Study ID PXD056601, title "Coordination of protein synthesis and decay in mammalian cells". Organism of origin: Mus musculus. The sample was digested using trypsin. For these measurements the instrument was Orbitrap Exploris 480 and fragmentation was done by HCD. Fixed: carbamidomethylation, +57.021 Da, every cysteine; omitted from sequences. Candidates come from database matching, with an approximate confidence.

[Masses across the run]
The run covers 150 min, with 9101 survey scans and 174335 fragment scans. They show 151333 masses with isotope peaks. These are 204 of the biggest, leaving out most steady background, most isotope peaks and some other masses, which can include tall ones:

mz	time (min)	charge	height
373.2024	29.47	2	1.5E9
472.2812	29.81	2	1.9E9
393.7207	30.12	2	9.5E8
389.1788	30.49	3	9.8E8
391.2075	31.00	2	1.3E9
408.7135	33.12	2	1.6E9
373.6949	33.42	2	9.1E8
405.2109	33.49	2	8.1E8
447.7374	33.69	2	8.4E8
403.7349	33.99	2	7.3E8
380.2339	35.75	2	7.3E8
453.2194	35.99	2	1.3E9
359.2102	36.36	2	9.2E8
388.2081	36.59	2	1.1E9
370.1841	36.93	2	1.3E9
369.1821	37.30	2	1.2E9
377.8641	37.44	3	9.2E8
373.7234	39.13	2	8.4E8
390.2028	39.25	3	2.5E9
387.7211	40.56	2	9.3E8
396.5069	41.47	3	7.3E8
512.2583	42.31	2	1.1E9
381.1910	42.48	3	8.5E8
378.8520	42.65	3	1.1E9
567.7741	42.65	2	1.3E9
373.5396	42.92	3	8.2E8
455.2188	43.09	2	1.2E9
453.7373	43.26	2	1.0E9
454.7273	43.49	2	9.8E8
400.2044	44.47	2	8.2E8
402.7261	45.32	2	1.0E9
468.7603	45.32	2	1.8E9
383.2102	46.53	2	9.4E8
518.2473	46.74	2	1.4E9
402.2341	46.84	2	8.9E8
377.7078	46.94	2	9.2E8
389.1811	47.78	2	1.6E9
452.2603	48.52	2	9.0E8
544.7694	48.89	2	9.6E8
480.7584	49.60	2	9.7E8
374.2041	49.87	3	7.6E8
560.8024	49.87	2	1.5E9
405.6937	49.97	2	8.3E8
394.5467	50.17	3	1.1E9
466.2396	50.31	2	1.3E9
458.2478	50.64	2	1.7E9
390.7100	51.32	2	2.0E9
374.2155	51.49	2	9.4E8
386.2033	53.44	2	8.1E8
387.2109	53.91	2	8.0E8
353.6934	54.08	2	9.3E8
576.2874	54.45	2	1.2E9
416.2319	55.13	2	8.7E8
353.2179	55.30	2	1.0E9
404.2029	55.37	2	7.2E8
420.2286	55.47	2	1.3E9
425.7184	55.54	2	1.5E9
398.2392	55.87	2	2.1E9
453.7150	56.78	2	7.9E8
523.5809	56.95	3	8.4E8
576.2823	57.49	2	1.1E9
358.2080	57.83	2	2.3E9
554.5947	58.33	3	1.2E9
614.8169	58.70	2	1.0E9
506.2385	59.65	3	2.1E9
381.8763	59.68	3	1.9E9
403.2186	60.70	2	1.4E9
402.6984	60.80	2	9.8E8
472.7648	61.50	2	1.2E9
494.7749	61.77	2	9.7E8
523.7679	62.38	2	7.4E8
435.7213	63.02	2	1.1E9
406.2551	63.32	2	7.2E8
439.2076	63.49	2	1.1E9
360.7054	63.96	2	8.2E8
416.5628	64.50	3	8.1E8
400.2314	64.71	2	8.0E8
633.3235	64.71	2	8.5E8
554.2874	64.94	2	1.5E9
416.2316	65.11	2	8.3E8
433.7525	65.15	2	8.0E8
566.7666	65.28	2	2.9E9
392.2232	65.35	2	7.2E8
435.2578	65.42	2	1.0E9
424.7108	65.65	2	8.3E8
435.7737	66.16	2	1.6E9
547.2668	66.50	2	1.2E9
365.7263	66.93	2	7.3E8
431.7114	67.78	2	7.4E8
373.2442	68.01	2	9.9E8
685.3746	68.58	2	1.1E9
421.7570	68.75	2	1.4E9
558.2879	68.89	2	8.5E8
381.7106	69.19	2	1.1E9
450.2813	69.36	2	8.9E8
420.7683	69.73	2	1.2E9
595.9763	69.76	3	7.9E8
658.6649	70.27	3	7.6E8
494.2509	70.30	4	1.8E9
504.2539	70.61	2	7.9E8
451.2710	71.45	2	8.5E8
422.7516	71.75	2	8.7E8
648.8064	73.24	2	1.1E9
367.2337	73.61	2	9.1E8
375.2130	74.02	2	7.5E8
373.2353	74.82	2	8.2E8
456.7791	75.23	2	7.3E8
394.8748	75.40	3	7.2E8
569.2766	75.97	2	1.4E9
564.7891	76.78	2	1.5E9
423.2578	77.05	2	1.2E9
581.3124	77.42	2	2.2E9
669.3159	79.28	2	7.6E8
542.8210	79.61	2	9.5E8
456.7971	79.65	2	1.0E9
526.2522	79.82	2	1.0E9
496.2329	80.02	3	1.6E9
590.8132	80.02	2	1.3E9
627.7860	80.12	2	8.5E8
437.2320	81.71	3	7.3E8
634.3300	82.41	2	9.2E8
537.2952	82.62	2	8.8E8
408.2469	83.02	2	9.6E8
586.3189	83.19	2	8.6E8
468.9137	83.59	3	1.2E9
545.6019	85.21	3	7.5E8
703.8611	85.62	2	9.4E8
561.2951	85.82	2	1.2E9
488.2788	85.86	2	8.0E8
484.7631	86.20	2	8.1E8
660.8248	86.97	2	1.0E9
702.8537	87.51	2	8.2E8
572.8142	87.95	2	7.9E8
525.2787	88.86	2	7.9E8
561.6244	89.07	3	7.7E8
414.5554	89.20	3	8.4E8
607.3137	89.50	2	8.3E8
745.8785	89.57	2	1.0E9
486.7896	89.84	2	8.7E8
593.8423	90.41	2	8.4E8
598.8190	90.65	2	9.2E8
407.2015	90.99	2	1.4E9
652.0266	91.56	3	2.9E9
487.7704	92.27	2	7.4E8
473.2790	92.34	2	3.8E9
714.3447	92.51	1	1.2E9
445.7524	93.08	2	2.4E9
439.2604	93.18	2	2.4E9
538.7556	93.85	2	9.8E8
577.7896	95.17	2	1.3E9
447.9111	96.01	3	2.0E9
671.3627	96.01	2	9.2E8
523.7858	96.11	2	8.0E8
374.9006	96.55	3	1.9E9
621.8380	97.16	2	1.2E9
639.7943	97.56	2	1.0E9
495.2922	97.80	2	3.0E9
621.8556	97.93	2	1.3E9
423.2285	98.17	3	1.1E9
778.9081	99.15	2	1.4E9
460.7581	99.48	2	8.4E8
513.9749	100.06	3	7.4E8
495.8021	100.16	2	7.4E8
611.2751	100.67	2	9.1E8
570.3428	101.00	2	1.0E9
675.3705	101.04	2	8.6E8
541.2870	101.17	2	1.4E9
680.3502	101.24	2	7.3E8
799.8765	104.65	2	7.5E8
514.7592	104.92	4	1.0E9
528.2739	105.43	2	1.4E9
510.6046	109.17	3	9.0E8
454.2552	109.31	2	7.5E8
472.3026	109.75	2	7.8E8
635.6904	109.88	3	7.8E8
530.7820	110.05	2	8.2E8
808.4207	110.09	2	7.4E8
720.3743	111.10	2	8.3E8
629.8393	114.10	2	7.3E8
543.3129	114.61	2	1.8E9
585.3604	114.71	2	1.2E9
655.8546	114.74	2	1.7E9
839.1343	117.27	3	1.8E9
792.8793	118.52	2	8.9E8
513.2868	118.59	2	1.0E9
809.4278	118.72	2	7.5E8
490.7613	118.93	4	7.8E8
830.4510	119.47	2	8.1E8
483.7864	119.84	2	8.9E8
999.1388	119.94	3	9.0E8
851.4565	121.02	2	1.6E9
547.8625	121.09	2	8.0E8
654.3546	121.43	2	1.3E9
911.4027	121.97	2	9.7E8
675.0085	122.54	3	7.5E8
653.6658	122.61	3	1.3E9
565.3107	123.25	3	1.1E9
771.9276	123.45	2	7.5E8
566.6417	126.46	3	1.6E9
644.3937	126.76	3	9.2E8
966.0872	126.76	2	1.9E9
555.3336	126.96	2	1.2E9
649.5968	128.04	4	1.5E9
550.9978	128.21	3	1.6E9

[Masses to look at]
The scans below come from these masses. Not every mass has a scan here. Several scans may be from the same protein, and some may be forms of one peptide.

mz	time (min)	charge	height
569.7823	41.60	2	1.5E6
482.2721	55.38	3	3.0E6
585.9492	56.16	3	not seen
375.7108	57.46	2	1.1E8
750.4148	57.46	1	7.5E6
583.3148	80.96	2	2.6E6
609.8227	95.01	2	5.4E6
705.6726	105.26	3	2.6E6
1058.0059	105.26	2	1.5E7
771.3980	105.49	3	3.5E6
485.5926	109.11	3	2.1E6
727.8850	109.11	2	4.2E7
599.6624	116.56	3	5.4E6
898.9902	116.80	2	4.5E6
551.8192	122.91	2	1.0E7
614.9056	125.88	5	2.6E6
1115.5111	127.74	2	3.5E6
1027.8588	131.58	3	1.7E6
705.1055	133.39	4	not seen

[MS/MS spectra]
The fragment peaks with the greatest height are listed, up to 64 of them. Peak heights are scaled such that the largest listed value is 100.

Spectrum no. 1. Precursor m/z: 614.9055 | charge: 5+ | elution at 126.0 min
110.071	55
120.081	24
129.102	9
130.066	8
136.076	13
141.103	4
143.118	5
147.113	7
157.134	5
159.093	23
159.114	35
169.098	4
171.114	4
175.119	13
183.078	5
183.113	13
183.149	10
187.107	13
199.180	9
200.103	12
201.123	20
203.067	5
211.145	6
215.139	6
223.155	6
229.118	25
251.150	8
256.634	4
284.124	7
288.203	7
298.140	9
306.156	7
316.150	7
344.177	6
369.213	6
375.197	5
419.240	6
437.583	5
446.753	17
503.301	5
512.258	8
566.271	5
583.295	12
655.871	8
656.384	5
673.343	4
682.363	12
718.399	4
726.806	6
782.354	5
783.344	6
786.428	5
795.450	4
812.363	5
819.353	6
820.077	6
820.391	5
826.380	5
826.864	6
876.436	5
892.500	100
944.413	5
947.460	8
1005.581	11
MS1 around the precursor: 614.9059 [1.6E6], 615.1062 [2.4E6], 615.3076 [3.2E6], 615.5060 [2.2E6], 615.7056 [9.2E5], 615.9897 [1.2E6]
Interpretation: LDSVAQWMEHFETWPAHLPIVAHAER
Confidence: 90%
What each peak is: imm. H = 110.071 | imm. F = 120.081 | internal PA-CO = 141.103 | internal VA-CO = 143.118 | imm. W = 159.093 | internal SV-CO = 159.114 | internal PA = 169.098 | internal VA = 171.114 | y1 = 175.119 | internal LP-CO = 183.149 | internal SV = 187.107 | internal AQ = 200.103 | a2 = 201.123 | internal DS = 203.067 | internal LP = 211.145 | internal HL-CO = 223.155 | b2 = 229.118 | internal HL = 251.150 | y4++ = 256.634 | b3-H2O = 298.140 | internal PAH = 306.156 | b3 = 316.150 | y3 = 375.197 | internal PAHL = 419.240 | y12+++ = 437.583 | y8++ = 446.753 | y9++ = 503.301 | y4 = 512.258 | y5-NH3 = 566.271 | y5 = 583.295 | y12++ = 655.871 | y6 = 682.363 | y7 = 795.450 | y8 = 892.500 | y9 = 1005.581

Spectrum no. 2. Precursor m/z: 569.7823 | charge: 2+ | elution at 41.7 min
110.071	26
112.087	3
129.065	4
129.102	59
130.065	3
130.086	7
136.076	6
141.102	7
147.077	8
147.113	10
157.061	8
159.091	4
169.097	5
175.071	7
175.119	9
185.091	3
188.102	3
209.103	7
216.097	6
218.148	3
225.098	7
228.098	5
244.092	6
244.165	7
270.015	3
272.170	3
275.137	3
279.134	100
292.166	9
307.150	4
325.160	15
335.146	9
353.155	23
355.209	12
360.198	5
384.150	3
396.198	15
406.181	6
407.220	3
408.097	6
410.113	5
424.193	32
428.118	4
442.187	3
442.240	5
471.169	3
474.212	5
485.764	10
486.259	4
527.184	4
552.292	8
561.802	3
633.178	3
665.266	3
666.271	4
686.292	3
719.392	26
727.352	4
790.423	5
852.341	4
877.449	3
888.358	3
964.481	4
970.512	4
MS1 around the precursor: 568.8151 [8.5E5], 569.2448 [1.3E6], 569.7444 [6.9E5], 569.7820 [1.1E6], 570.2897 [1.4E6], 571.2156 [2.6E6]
Interpretation: SSSSAPSTSSIK
Confidence: 90%
What each peak is: y1-H2O = 129.102 | y1-NH3 = 130.086 | a2 = 147.077 | y1 = 147.113 | b2-H2O = 157.061 | b2 = 175.071 | b3-H2O = 244.092 | y7++ = 360.198 | y7 = 719.392 | y8 = 790.423 | y9 = 877.449 | y10 = 964.481

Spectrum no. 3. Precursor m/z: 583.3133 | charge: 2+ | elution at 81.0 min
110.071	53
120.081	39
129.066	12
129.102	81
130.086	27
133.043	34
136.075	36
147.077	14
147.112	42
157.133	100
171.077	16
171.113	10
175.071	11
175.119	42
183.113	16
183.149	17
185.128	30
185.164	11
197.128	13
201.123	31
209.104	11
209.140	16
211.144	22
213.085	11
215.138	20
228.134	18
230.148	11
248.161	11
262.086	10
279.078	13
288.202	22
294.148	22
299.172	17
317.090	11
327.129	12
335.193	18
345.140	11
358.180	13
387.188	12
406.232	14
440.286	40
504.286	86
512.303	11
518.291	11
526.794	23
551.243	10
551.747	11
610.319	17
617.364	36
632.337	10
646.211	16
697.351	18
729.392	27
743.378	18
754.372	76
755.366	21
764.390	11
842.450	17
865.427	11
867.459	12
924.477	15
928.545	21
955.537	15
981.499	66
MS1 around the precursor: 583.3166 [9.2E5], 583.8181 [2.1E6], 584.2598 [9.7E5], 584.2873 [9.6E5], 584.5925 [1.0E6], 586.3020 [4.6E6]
Interpretation: ALGGLGSGFASTK
Confidence: 99%
What each peak is: imm. F = 120.081 | y1-H2O = 129.102 | y1-NH3 = 130.086 | y1 = 147.112 | a2 = 157.133 | b2 = 185.128 | internal LGG = 228.134 | y2-H2O = 230.148 | y2 = 248.161 | b4 = 299.172 | y3 = 335.193 | y4 = 406.232 | y6 = 610.319 | y7 = 697.351 | y8 = 754.372 | y9 = 867.459 | y10 = 924.477 | y11 = 981.499

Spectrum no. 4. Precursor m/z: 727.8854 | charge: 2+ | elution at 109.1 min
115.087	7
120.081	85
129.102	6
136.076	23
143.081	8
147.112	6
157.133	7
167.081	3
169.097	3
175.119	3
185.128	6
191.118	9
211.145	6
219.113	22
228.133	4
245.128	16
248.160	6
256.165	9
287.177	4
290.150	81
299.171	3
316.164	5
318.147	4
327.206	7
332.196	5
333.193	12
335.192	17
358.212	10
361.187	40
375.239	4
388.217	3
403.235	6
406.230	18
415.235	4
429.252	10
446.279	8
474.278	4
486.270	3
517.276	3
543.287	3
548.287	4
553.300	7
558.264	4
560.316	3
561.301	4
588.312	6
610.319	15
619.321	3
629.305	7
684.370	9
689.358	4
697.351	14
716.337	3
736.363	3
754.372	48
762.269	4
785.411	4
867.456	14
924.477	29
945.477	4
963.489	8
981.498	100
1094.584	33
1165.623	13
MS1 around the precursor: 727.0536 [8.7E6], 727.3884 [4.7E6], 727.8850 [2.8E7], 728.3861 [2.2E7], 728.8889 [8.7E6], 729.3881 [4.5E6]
Relative to scan 3, the neutral mass is about 289.14 Da heavier. Recurring here: scan 3's y3, y4, y6, y7, y8, y9, y10 and y11. Moved by the same mass: scan 3's b4 to 588.312 (b7 here).
Interpretation: AAFALGGLGSGFASTK
Confidence: 99%
What each peak is: a2 = 115.087 | imm. F = 120.081 | y1-H2O = 129.102 | b2 = 143.081 | y1 = 147.112 | internal AL-CO = 157.133 | internal AL = 185.128 | internal AF-CO = 191.118 | internal AF = 219.113 | internal LGG = 228.133 | y2 = 248.160 | b3 = 290.150 | internal ALGG = 299.171 | internal FAL = 332.196 | a4 = 333.193 | y3 = 335.192 | b4 = 361.187 | y4-H2O = 388.217 | internal AFAL = 403.235 | y4 = 406.230 | y5 = 553.300 | a7 = 560.316 | b7 = 588.312 | y6 = 610.319 | y7 = 697.351 | y8-H2O = 736.363 | y8 = 754.372 | y9 = 867.456 | y10 = 924.477 | y11-H2O = 963.489 | y11 = 981.498 | y12 = 1094.584 | y13 = 1165.623

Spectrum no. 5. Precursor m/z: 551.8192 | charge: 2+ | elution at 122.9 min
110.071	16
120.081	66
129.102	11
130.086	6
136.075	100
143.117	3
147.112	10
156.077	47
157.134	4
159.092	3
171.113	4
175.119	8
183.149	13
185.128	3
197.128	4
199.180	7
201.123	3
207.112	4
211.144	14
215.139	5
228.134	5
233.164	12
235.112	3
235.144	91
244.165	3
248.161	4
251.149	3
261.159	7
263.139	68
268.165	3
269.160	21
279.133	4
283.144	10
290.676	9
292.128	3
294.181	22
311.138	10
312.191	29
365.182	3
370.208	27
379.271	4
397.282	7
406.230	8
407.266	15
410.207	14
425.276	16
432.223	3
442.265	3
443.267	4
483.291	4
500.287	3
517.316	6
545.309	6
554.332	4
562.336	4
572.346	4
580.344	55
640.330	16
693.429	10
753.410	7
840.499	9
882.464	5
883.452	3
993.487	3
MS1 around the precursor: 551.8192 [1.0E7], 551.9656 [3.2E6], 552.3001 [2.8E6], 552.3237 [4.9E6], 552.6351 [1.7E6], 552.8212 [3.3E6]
Interpretation: VYFLPITLH
Confidence: 99%
What each peak is: imm. H = 110.071 | imm. F = 120.081 | imm. Y = 136.075 | y1 = 156.077 | internal LP-CO = 183.149 | internal IT-H2O = 197.128 | internal LP = 211.144 | internal IT = 215.139 | internal FL-CO = 233.164 | a2 = 235.144 | y2-H2O = 251.149 | internal FL = 261.159 | b2 = 263.139 | y2 = 269.160 | internal YF-CO = 283.144 | y5++ = 290.676 | internal PIT-H2O = 294.181 | internal YF = 311.138 | internal PIT = 312.191 | y3 = 370.208 | b3 = 410.207 | internal LPIT = 425.276 | y4 = 483.291 | y5-H2O = 562.336 | y5 = 580.344 | y6 = 693.429 | y7 = 840.499

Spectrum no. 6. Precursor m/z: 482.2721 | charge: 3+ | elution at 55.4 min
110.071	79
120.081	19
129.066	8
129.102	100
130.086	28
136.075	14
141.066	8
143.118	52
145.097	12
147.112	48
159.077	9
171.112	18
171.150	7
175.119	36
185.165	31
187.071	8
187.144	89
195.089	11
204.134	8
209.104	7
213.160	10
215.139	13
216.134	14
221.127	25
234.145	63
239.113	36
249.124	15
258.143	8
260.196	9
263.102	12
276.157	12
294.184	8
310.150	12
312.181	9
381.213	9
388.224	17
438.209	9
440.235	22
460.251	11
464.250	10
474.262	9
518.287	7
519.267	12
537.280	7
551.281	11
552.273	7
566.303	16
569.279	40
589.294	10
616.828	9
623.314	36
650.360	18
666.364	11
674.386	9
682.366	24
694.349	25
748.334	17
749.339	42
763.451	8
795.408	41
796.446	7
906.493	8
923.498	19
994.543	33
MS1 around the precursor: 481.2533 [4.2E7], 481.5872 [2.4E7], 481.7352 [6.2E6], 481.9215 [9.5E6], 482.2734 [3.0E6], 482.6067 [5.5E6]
Interpretation: IVTHAQLLEQHR
Confidence: 99%
What each peak is: imm. H = 110.071 | y1 = 175.119 | a2 = 185.165 | b2 = 213.160 | internal THA = 310.150 | y2 = 312.181 | internal THAQ = 438.209 | y3 = 440.235 | y9++ = 566.303 | y4 = 569.279 | y10++ = 616.828 | b6 = 650.360 | y11++ = 666.364 | y5 = 682.366 | b7 = 763.451 | y7 = 923.498 | y8 = 994.543

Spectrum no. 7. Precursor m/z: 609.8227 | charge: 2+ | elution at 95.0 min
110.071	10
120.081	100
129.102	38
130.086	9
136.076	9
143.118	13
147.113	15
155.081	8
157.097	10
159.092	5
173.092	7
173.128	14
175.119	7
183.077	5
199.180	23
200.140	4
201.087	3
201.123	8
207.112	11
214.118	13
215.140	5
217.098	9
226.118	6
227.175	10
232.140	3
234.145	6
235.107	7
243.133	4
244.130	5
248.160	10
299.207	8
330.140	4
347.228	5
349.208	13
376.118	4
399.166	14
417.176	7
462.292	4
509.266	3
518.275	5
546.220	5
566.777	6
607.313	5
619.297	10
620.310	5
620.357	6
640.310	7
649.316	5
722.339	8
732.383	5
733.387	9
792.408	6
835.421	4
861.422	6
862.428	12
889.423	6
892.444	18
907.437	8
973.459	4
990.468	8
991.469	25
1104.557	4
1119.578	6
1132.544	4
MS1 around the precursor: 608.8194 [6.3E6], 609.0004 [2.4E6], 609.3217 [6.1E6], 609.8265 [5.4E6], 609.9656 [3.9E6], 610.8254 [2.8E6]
Interpretation: VGGIGIDMEISK
Confidence: 99%
What each peak is: a2 = 129.102 | y1-NH3 = 130.086 | y1 = 147.113 | b2 = 157.097 | b3 = 214.118 | y2 = 234.145 | y3 = 347.228 | internal DME = 376.118 | y5 = 607.313 | y6 = 722.339 | y7 = 835.421 | y8 = 892.444 | y11 = 1119.578

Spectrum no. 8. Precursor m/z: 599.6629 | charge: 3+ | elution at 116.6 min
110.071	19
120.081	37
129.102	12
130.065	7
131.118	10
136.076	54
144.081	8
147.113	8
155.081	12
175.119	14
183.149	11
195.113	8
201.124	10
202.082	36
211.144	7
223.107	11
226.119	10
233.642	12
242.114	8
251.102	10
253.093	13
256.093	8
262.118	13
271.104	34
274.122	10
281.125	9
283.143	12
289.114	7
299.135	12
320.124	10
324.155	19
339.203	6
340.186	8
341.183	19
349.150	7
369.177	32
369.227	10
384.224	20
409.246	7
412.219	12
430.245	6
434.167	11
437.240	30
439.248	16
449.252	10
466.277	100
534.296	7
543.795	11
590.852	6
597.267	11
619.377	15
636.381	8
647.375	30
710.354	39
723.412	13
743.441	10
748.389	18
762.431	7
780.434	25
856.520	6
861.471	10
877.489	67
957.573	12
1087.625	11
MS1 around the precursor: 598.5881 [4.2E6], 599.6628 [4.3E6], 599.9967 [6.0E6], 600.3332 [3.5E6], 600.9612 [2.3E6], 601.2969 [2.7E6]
Interpretation: LCPPELPIPGSGLPPPR
Confidence: 99%
What each peak is: y1 = 175.119 | internal GSG = 202.082 | y4++ = 233.642 | internal PGS = 242.114 | b2 = 274.122 | internal PGSG = 299.135 | internal PPE = 324.155 | internal PEL = 340.186 | y3 = 369.227 | internal PGSGL = 412.219 | y9-H2O++ = 430.245 | internal PPEL = 437.240 | y9++ = 439.248 | y4-NH3 = 449.252 | y4 = 466.277 | internal PPELP = 534.296 | b5 = 597.267 | y6 = 636.381 | internal PPELPI = 647.375 | b6 = 710.354 | y7 = 723.412 | y15++ = 762.431 | y8 = 780.434 | y9 = 877.489 | y11 = 1087.625

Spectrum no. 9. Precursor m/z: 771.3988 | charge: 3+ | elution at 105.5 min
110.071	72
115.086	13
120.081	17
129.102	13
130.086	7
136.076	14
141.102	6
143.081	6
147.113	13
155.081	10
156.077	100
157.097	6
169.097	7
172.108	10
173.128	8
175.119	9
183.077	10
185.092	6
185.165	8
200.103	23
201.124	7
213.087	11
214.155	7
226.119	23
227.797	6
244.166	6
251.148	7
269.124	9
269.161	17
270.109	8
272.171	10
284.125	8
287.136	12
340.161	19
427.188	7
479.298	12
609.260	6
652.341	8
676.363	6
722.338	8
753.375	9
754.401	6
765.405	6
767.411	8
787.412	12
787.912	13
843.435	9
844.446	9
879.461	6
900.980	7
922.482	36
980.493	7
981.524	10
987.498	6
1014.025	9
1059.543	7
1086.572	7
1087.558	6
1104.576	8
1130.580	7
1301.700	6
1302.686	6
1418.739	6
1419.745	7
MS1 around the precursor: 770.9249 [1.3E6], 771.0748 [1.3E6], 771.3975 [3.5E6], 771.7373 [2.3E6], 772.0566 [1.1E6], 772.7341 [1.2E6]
Interpretation: QASPQNLGSSGLLHPQMSPLLH
Confidence: 90%
What each peak is: imm. H = 110.071 | y1 = 156.077 | internal SP-CO = 157.097 | a2 = 172.108 | b2-NH3 = 183.077 | internal SP = 185.092 | b2 = 200.103 | internal PQ = 226.119 | y2-H2O = 251.148 | b3-H2O = 269.124 | y2 = 269.161 | b3-NH3 = 270.109 | b3 = 287.136 | internal PQN = 340.161 | y4 = 479.298 | b6-NH3 = 609.260 | y15++ = 787.412 | y15++ M+1 = 787.912 | y17++ = 900.980 | y8 = 922.482 | y9 = 1059.543

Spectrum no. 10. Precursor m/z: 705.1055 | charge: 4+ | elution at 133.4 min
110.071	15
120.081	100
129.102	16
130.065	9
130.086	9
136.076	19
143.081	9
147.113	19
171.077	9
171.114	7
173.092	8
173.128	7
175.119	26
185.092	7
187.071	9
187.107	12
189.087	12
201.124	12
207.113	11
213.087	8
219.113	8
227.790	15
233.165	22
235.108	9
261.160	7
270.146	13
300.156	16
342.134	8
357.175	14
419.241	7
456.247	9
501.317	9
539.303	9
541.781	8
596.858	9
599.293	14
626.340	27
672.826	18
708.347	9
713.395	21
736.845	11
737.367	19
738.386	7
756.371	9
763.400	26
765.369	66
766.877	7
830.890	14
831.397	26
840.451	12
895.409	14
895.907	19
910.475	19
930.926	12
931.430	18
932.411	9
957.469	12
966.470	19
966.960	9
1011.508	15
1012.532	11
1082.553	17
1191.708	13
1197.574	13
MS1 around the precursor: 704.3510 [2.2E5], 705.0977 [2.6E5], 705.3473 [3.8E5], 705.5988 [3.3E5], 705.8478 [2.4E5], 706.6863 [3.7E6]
Interpretation: STVSVLGELAAEMGGAFDATFHSHLNR
Confidence: 90%
What each peak is: imm. H = 110.071 | imm. F = 120.081 | internal AA = 143.081 | b2-H2O = 171.077 | internal LG = 171.114 | internal AT = 173.092 | internal TV-CO = 173.128 | y1 = 175.119 | internal GE = 187.071 | internal VS = 187.107 | b2 = 189.087 | internal TV = 201.124 | internal AF = 219.113 | b3-H2O = 270.146 | internal LGE = 300.156 | b4-H2O = 357.175 | b5-H2O = 456.247 | y4 = 539.303 | y9++ = 541.781 | y10++ = 599.293 | y5 = 626.340 | y11++ = 672.826 | y12++ = 708.347 | y13++ = 736.845 | y14-H2O++ = 756.371 | y6 = 763.400 | y14++ = 765.369 | y15++ = 830.890 | y15++ M+1 = 831.397 | y16++ = 895.409 | y16++ M+1 = 895.907 | y7 = 910.475 | y17++ = 930.926 | y17++ M+1 = 931.430 | y8 = 1011.508 | y9 = 1082.553 | y10 = 1197.574

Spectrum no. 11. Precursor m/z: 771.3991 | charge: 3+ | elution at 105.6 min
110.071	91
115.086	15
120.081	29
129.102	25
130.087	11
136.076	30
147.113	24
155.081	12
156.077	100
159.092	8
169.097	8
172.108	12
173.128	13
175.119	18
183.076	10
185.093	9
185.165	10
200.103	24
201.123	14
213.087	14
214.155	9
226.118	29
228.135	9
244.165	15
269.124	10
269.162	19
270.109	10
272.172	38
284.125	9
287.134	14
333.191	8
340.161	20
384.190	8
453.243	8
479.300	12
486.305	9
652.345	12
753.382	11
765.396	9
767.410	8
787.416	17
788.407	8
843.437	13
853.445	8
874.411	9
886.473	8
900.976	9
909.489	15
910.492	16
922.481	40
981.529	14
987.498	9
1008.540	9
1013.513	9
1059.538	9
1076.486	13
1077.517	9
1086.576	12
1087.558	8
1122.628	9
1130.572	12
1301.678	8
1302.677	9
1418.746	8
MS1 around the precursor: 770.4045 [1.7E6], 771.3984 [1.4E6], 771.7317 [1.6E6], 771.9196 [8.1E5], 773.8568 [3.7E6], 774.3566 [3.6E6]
The same precursor as scan 9 and at about the same time. The peaks in common include scan 9's b3, y1, y2, y4, y8, y9, y15++ and y17++.
Interpretation: QASPQNLGSSGLLHPQMSPLLH
Confidence: 90%
What each peak is: imm. H = 110.071 | y1 = 156.077 | a2 = 172.108 | b2-NH3 = 183.076 | b2 = 200.103 | b3-H2O = 269.124 | y2 = 269.162 | b3-NH3 = 270.109 | b3 = 287.134 | internal PQN = 340.161 | b4 = 384.190 | internal PQNL = 453.243 | y4 = 479.300 | parent-H2O+++ = 765.396 | y15++ = 787.416 | y17++ = 900.976 | y8 = 922.481 | y9 = 1059.538

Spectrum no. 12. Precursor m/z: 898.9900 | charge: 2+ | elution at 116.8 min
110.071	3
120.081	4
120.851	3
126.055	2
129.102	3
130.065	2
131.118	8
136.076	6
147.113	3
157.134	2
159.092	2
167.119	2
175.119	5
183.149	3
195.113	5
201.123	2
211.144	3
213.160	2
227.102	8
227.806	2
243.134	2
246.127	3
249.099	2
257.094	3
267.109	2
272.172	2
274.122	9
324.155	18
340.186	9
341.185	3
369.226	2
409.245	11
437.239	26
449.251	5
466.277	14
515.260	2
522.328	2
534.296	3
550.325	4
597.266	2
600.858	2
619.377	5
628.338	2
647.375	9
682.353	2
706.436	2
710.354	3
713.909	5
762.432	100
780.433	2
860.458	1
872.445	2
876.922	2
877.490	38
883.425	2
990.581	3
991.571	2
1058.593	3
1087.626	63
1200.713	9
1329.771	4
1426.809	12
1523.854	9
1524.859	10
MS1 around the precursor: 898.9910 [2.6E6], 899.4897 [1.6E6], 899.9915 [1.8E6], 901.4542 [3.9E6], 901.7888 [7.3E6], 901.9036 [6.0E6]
Same neutral mass as scan 8, at another charge and at about the same time. Shared peaks include scan 8's b6, y1, y3, y4, y8, y9, y11 and y15++.
Interpretation: LCPPELPIPGSGLPPPR
Confidence: 99%
What each peak is: internal PP-CO = 167.119 | y1 = 175.119 | internal LP-CO = 183.149 | internal PP = 195.113 | internal LP = 211.144 | internal PE = 227.102 | internal EL = 243.134 | a2 = 246.127 | y2 = 272.172 | b2 = 274.122 | internal PPE = 324.155 | internal PEL = 340.186 | y3 = 369.226 | internal PPEL = 437.239 | y4-NH3 = 449.251 | y4 = 466.277 | internal PPELP = 534.296 | internal PELPI = 550.325 | b5 = 597.266 | y12++ = 600.858 | internal PPELPI = 647.375 | b6 = 710.354 | y14++ = 713.909 | y15++ = 762.432 | y8 = 780.433 | y9-NH3 = 860.458 | y9 = 877.490 | y10 = 990.581 | y11 = 1087.626 | y12 = 1200.713 | y14 = 1426.809 | y15 = 1523.854 | y15 M+1 = 1524.859

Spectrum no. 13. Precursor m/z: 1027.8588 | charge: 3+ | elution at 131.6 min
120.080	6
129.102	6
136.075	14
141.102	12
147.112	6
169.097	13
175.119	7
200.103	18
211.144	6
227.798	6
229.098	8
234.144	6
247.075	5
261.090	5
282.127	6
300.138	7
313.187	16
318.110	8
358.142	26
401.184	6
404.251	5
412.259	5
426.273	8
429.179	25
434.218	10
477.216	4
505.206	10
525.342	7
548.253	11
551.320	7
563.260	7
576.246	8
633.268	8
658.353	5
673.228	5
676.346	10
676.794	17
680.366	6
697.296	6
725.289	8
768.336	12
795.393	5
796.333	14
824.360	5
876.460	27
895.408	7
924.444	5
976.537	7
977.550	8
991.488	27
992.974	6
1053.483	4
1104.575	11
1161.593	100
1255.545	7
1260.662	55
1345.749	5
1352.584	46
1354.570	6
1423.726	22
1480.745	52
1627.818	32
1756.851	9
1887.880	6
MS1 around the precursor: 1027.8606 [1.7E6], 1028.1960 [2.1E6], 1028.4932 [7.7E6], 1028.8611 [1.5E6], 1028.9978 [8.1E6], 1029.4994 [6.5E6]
Interpretation: AQILVLTYPLIGNYGIPSDEEDEFGLSK
Confidence: 99%
What each peak is: imm. F = 120.080 | y1-H2O = 129.102 | imm. Y = 136.075 | y1 = 147.112 | b2 = 200.103 | y2 = 234.144 | b3 = 313.187 | y4 = 404.251 | b4 = 426.273 | b5 = 525.342 | y5 = 551.320 | y10-NH3++ = 576.246 | internal PLIGNY = 658.353 | internal PSDEED = 673.228 | y12++ = 676.794 | y6 = 680.366 | y7 = 795.393 | y8 = 924.444 | y9 = 1053.483 | y11 = 1255.545 | y12 = 1352.584
Probable co-eluting peptide: APMEFGYVGIDSILEQMR [z=2] - b2 = 169.097 | y1 = 175.119 | b3 = 300.138 | b4 = 429.179 | y3 = 434.218 | y4 = 563.260 | b6 = 633.268 | y5 = 676.346 | b7 = 796.333 | y7 = 876.460 | b8 = 895.408 | y8 = 991.488 | y9 = 1104.575 | y10 = 1161.593 | y11 = 1260.662 | y12 = 1423.726 | y13 = 1480.745 | y14 = 1627.818 | y15 = 1756.851

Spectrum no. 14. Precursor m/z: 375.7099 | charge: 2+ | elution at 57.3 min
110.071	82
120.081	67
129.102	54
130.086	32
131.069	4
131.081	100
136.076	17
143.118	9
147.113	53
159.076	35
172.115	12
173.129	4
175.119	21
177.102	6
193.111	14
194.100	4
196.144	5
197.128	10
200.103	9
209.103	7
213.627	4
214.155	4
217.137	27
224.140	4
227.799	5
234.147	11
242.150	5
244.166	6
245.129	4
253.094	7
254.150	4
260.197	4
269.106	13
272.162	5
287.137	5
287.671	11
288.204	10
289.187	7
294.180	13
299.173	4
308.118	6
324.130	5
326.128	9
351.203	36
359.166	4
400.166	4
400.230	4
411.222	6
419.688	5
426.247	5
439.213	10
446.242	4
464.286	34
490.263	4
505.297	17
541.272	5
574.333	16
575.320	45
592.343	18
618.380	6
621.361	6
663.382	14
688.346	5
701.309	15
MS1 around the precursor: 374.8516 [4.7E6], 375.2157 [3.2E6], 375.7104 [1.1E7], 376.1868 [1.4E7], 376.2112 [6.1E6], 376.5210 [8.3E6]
Interpretation: SAQLGFK
Confidence: 99%
What each peak is: imm. F = 120.081 | y1-H2O = 129.102 | y1-NH3 = 130.086 | a2 = 131.081 | y1 = 147.113 | b2 = 159.076 | internal AQ = 200.103 | internal QL-CO = 214.155 | internal QL = 242.150 | b3 = 287.137 | y2 = 294.180 | internal QLG = 299.173 | y3 = 351.203 | internal QLGF = 446.242 | y4 = 464.286 | y5-NH3 = 575.320 | y5 = 592.343 | y6 = 663.382
Probable co-eluting peptide: HMGLFDHAAK [z=3] - b2 = 269.106 | y3 = 289.187 | b3 = 326.128 | y4 = 426.247 | b4 = 439.213 | y5 = 541.272 | b6 = 701.309

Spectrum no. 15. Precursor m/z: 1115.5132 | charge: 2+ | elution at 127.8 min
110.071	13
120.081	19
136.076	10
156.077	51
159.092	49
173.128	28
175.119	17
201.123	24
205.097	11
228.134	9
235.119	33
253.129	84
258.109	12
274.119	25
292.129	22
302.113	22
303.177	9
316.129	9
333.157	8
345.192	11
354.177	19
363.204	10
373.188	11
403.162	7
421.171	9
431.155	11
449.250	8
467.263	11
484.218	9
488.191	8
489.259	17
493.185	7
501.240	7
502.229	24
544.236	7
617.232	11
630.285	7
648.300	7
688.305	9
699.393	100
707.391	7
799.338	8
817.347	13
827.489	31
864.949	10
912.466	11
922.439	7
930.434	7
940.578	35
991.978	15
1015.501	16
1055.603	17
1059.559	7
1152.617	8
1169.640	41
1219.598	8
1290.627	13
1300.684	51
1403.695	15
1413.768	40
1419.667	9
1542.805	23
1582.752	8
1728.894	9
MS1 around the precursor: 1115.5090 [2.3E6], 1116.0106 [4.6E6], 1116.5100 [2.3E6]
Interpretation: FGSVQEYEACFGQFILTPH
Confidence: 99%
What each peak is: imm. H = 110.071 | imm. F = 120.081 | imm. Y = 136.076 | y1 = 156.077 | b2 = 205.097 | y2-H2O = 235.119 | y2 = 253.129 | b3-H2O = 274.119 | b3 = 292.129 | internal FGQ = 333.157 | y3 = 354.177 | b4-H2O = 373.188 | internal QEY-H2O = 403.162 | internal QEY = 421.171 | y4-H2O = 449.250 | y4 = 467.263 | internal CFGQ = 493.185 | b5-H2O = 501.240 | b5-NH3 = 502.229 | b6-H2O = 630.285 | b6 = 648.300 | y9 = 1059.559 | y10 = 1219.598 | y11 = 1290.627 | y12 = 1419.667

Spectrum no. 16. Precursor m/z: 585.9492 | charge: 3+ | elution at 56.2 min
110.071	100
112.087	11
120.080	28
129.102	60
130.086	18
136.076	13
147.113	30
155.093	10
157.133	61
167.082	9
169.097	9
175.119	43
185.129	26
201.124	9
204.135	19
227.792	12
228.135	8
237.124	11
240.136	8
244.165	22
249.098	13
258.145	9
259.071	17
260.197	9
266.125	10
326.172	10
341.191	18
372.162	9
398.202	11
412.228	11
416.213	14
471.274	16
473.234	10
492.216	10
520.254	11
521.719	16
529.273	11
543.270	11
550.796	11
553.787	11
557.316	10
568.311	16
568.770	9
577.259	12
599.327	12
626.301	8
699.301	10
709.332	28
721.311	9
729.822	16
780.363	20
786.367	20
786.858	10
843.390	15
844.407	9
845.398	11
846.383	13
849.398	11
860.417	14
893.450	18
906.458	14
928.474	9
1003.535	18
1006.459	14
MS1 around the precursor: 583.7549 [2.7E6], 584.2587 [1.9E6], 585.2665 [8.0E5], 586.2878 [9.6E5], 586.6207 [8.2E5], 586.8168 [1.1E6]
Interpretation: ALLNNSHYYHMAHGK
Confidence: 99%
What each peak is: imm. H = 110.071 | y1-H2O = 129.102 | y1-NH3 = 130.086 | imm. Y = 136.076 | y1 = 147.113 | a2 = 157.133 | b2 = 185.129 | y2 = 204.135 | internal AHG = 266.125 | y3 = 341.191 | y4 = 412.228 | y5 = 543.270 | y12-NH3++ = 721.311 | y12++ = 729.822 | y13++ = 786.367 | y7 = 843.390 | y8 = 1006.459

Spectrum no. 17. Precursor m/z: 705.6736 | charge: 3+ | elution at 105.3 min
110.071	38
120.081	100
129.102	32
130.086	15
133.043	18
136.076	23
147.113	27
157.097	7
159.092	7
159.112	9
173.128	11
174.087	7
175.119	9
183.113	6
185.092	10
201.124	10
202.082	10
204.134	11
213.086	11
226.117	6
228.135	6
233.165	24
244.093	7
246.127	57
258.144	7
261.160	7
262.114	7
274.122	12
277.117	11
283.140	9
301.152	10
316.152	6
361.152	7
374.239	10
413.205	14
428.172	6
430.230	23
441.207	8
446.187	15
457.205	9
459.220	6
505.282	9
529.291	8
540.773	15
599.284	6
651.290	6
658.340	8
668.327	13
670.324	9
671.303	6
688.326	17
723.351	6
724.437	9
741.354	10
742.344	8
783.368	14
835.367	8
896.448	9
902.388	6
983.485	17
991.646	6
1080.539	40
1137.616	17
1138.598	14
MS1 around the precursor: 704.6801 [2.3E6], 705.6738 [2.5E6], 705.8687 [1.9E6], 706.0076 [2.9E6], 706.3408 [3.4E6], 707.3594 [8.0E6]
Interpretation: NSVTGGTAAFEPSLDYCVVK
Confidence: 99%
What each peak is: imm. F = 120.081 | y1-H2O = 129.102 | y1-NH3 = 130.086 | imm. C(cam) = 133.043 | imm. Y = 136.076 | y1 = 147.113 | internal PS-CO = 157.097 | y3++ = 173.128 | a2 = 174.087 | internal VT-H2O = 183.113 | internal PS = 185.092 | internal VT = 201.124 | b2 = 202.082 | internal VTG = 258.144 | internal FE = 277.117 | b3-H2O = 283.140 | b3 = 301.152 | internal SLD = 316.152 | internal PSLD = 413.205 | b5-H2O = 441.207 | b5 = 459.220 | y4 = 505.282 | y9++ = 540.773 | b7-H2O = 599.284 | b8-NH3 = 671.303 | b8 = 688.326 | b9-H2O = 741.354 | y6 = 783.368 | y7 = 896.448 | y8 = 983.485 | y9 = 1080.539

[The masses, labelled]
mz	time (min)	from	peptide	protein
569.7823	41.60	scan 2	SSSSAPSTSSIK	Bub1b
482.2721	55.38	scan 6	IVTHAQLLEQHR	Cad
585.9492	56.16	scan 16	ALLNNSHYYHMAHGK	Dld
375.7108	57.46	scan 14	SAQLGFK	Dld
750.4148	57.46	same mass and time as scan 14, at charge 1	SAQLGFK	Dld
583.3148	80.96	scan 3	ALGGLGSGFASTK	Cad
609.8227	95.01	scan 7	VGGIGIDMEISK	Dld
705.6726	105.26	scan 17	NSVTGGTAAFEPSLDYCVVK	Cad
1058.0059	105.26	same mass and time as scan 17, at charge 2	NSVTGGTAAFEPSLDYCVVK	Cad
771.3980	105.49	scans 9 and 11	QASPQNLGSSGLLHPQMSPLLH	Cad
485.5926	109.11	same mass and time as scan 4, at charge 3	AAFALGGLGSGFASTK	Cad
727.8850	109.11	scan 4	AAFALGGLGSGFASTK	Cad
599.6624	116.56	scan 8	LCPPELPIPGSGLPPPR	Cad
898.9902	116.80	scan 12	LCPPELPIPGSGLPPPR	Cad
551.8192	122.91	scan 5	VYFLPITLH	Cad
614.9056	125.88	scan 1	LDSVAQWMEHFETWPAHLPIVAHAER	Cad
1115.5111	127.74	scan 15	FGSVQEYEACFGQFILTPH	Cad
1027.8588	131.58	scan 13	AQILVLTYPLIGNYGIPSDEEDEFGLSK	Cad
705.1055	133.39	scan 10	STVSVLGELAAEMGGAFDATFHSHLNR	Bub1b

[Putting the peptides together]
- Scans 1, 3, 4, 5, 6, 8, 9, 11, 12, 13, 15 and 17: 10 peptides of Multifunctional protein CAD (Cad, B2RQC6). These scans cover residues 47-74, 378-394, 450-458, 556-571, 720-739, 843-854, 1568-1593, 1898-1919 and 2152-2170 of its 2225 residues.
- Scans 2 and 10: 2 peptides of Mitotic checkpoint serine/threonine-protein kinase BUB1 beta (Bub1b, Q9Z1S0). These scans cover residues 677-688 and 997-1023 of its 1052 residues.
- Scans 7, 14 and 16: 3 peptides of Dihydrolipoyl dehydrogenase, mitochondrial (Dld, O08749). These scans cover residues 60-66, 90-104 and 248-259 of its 509 residues.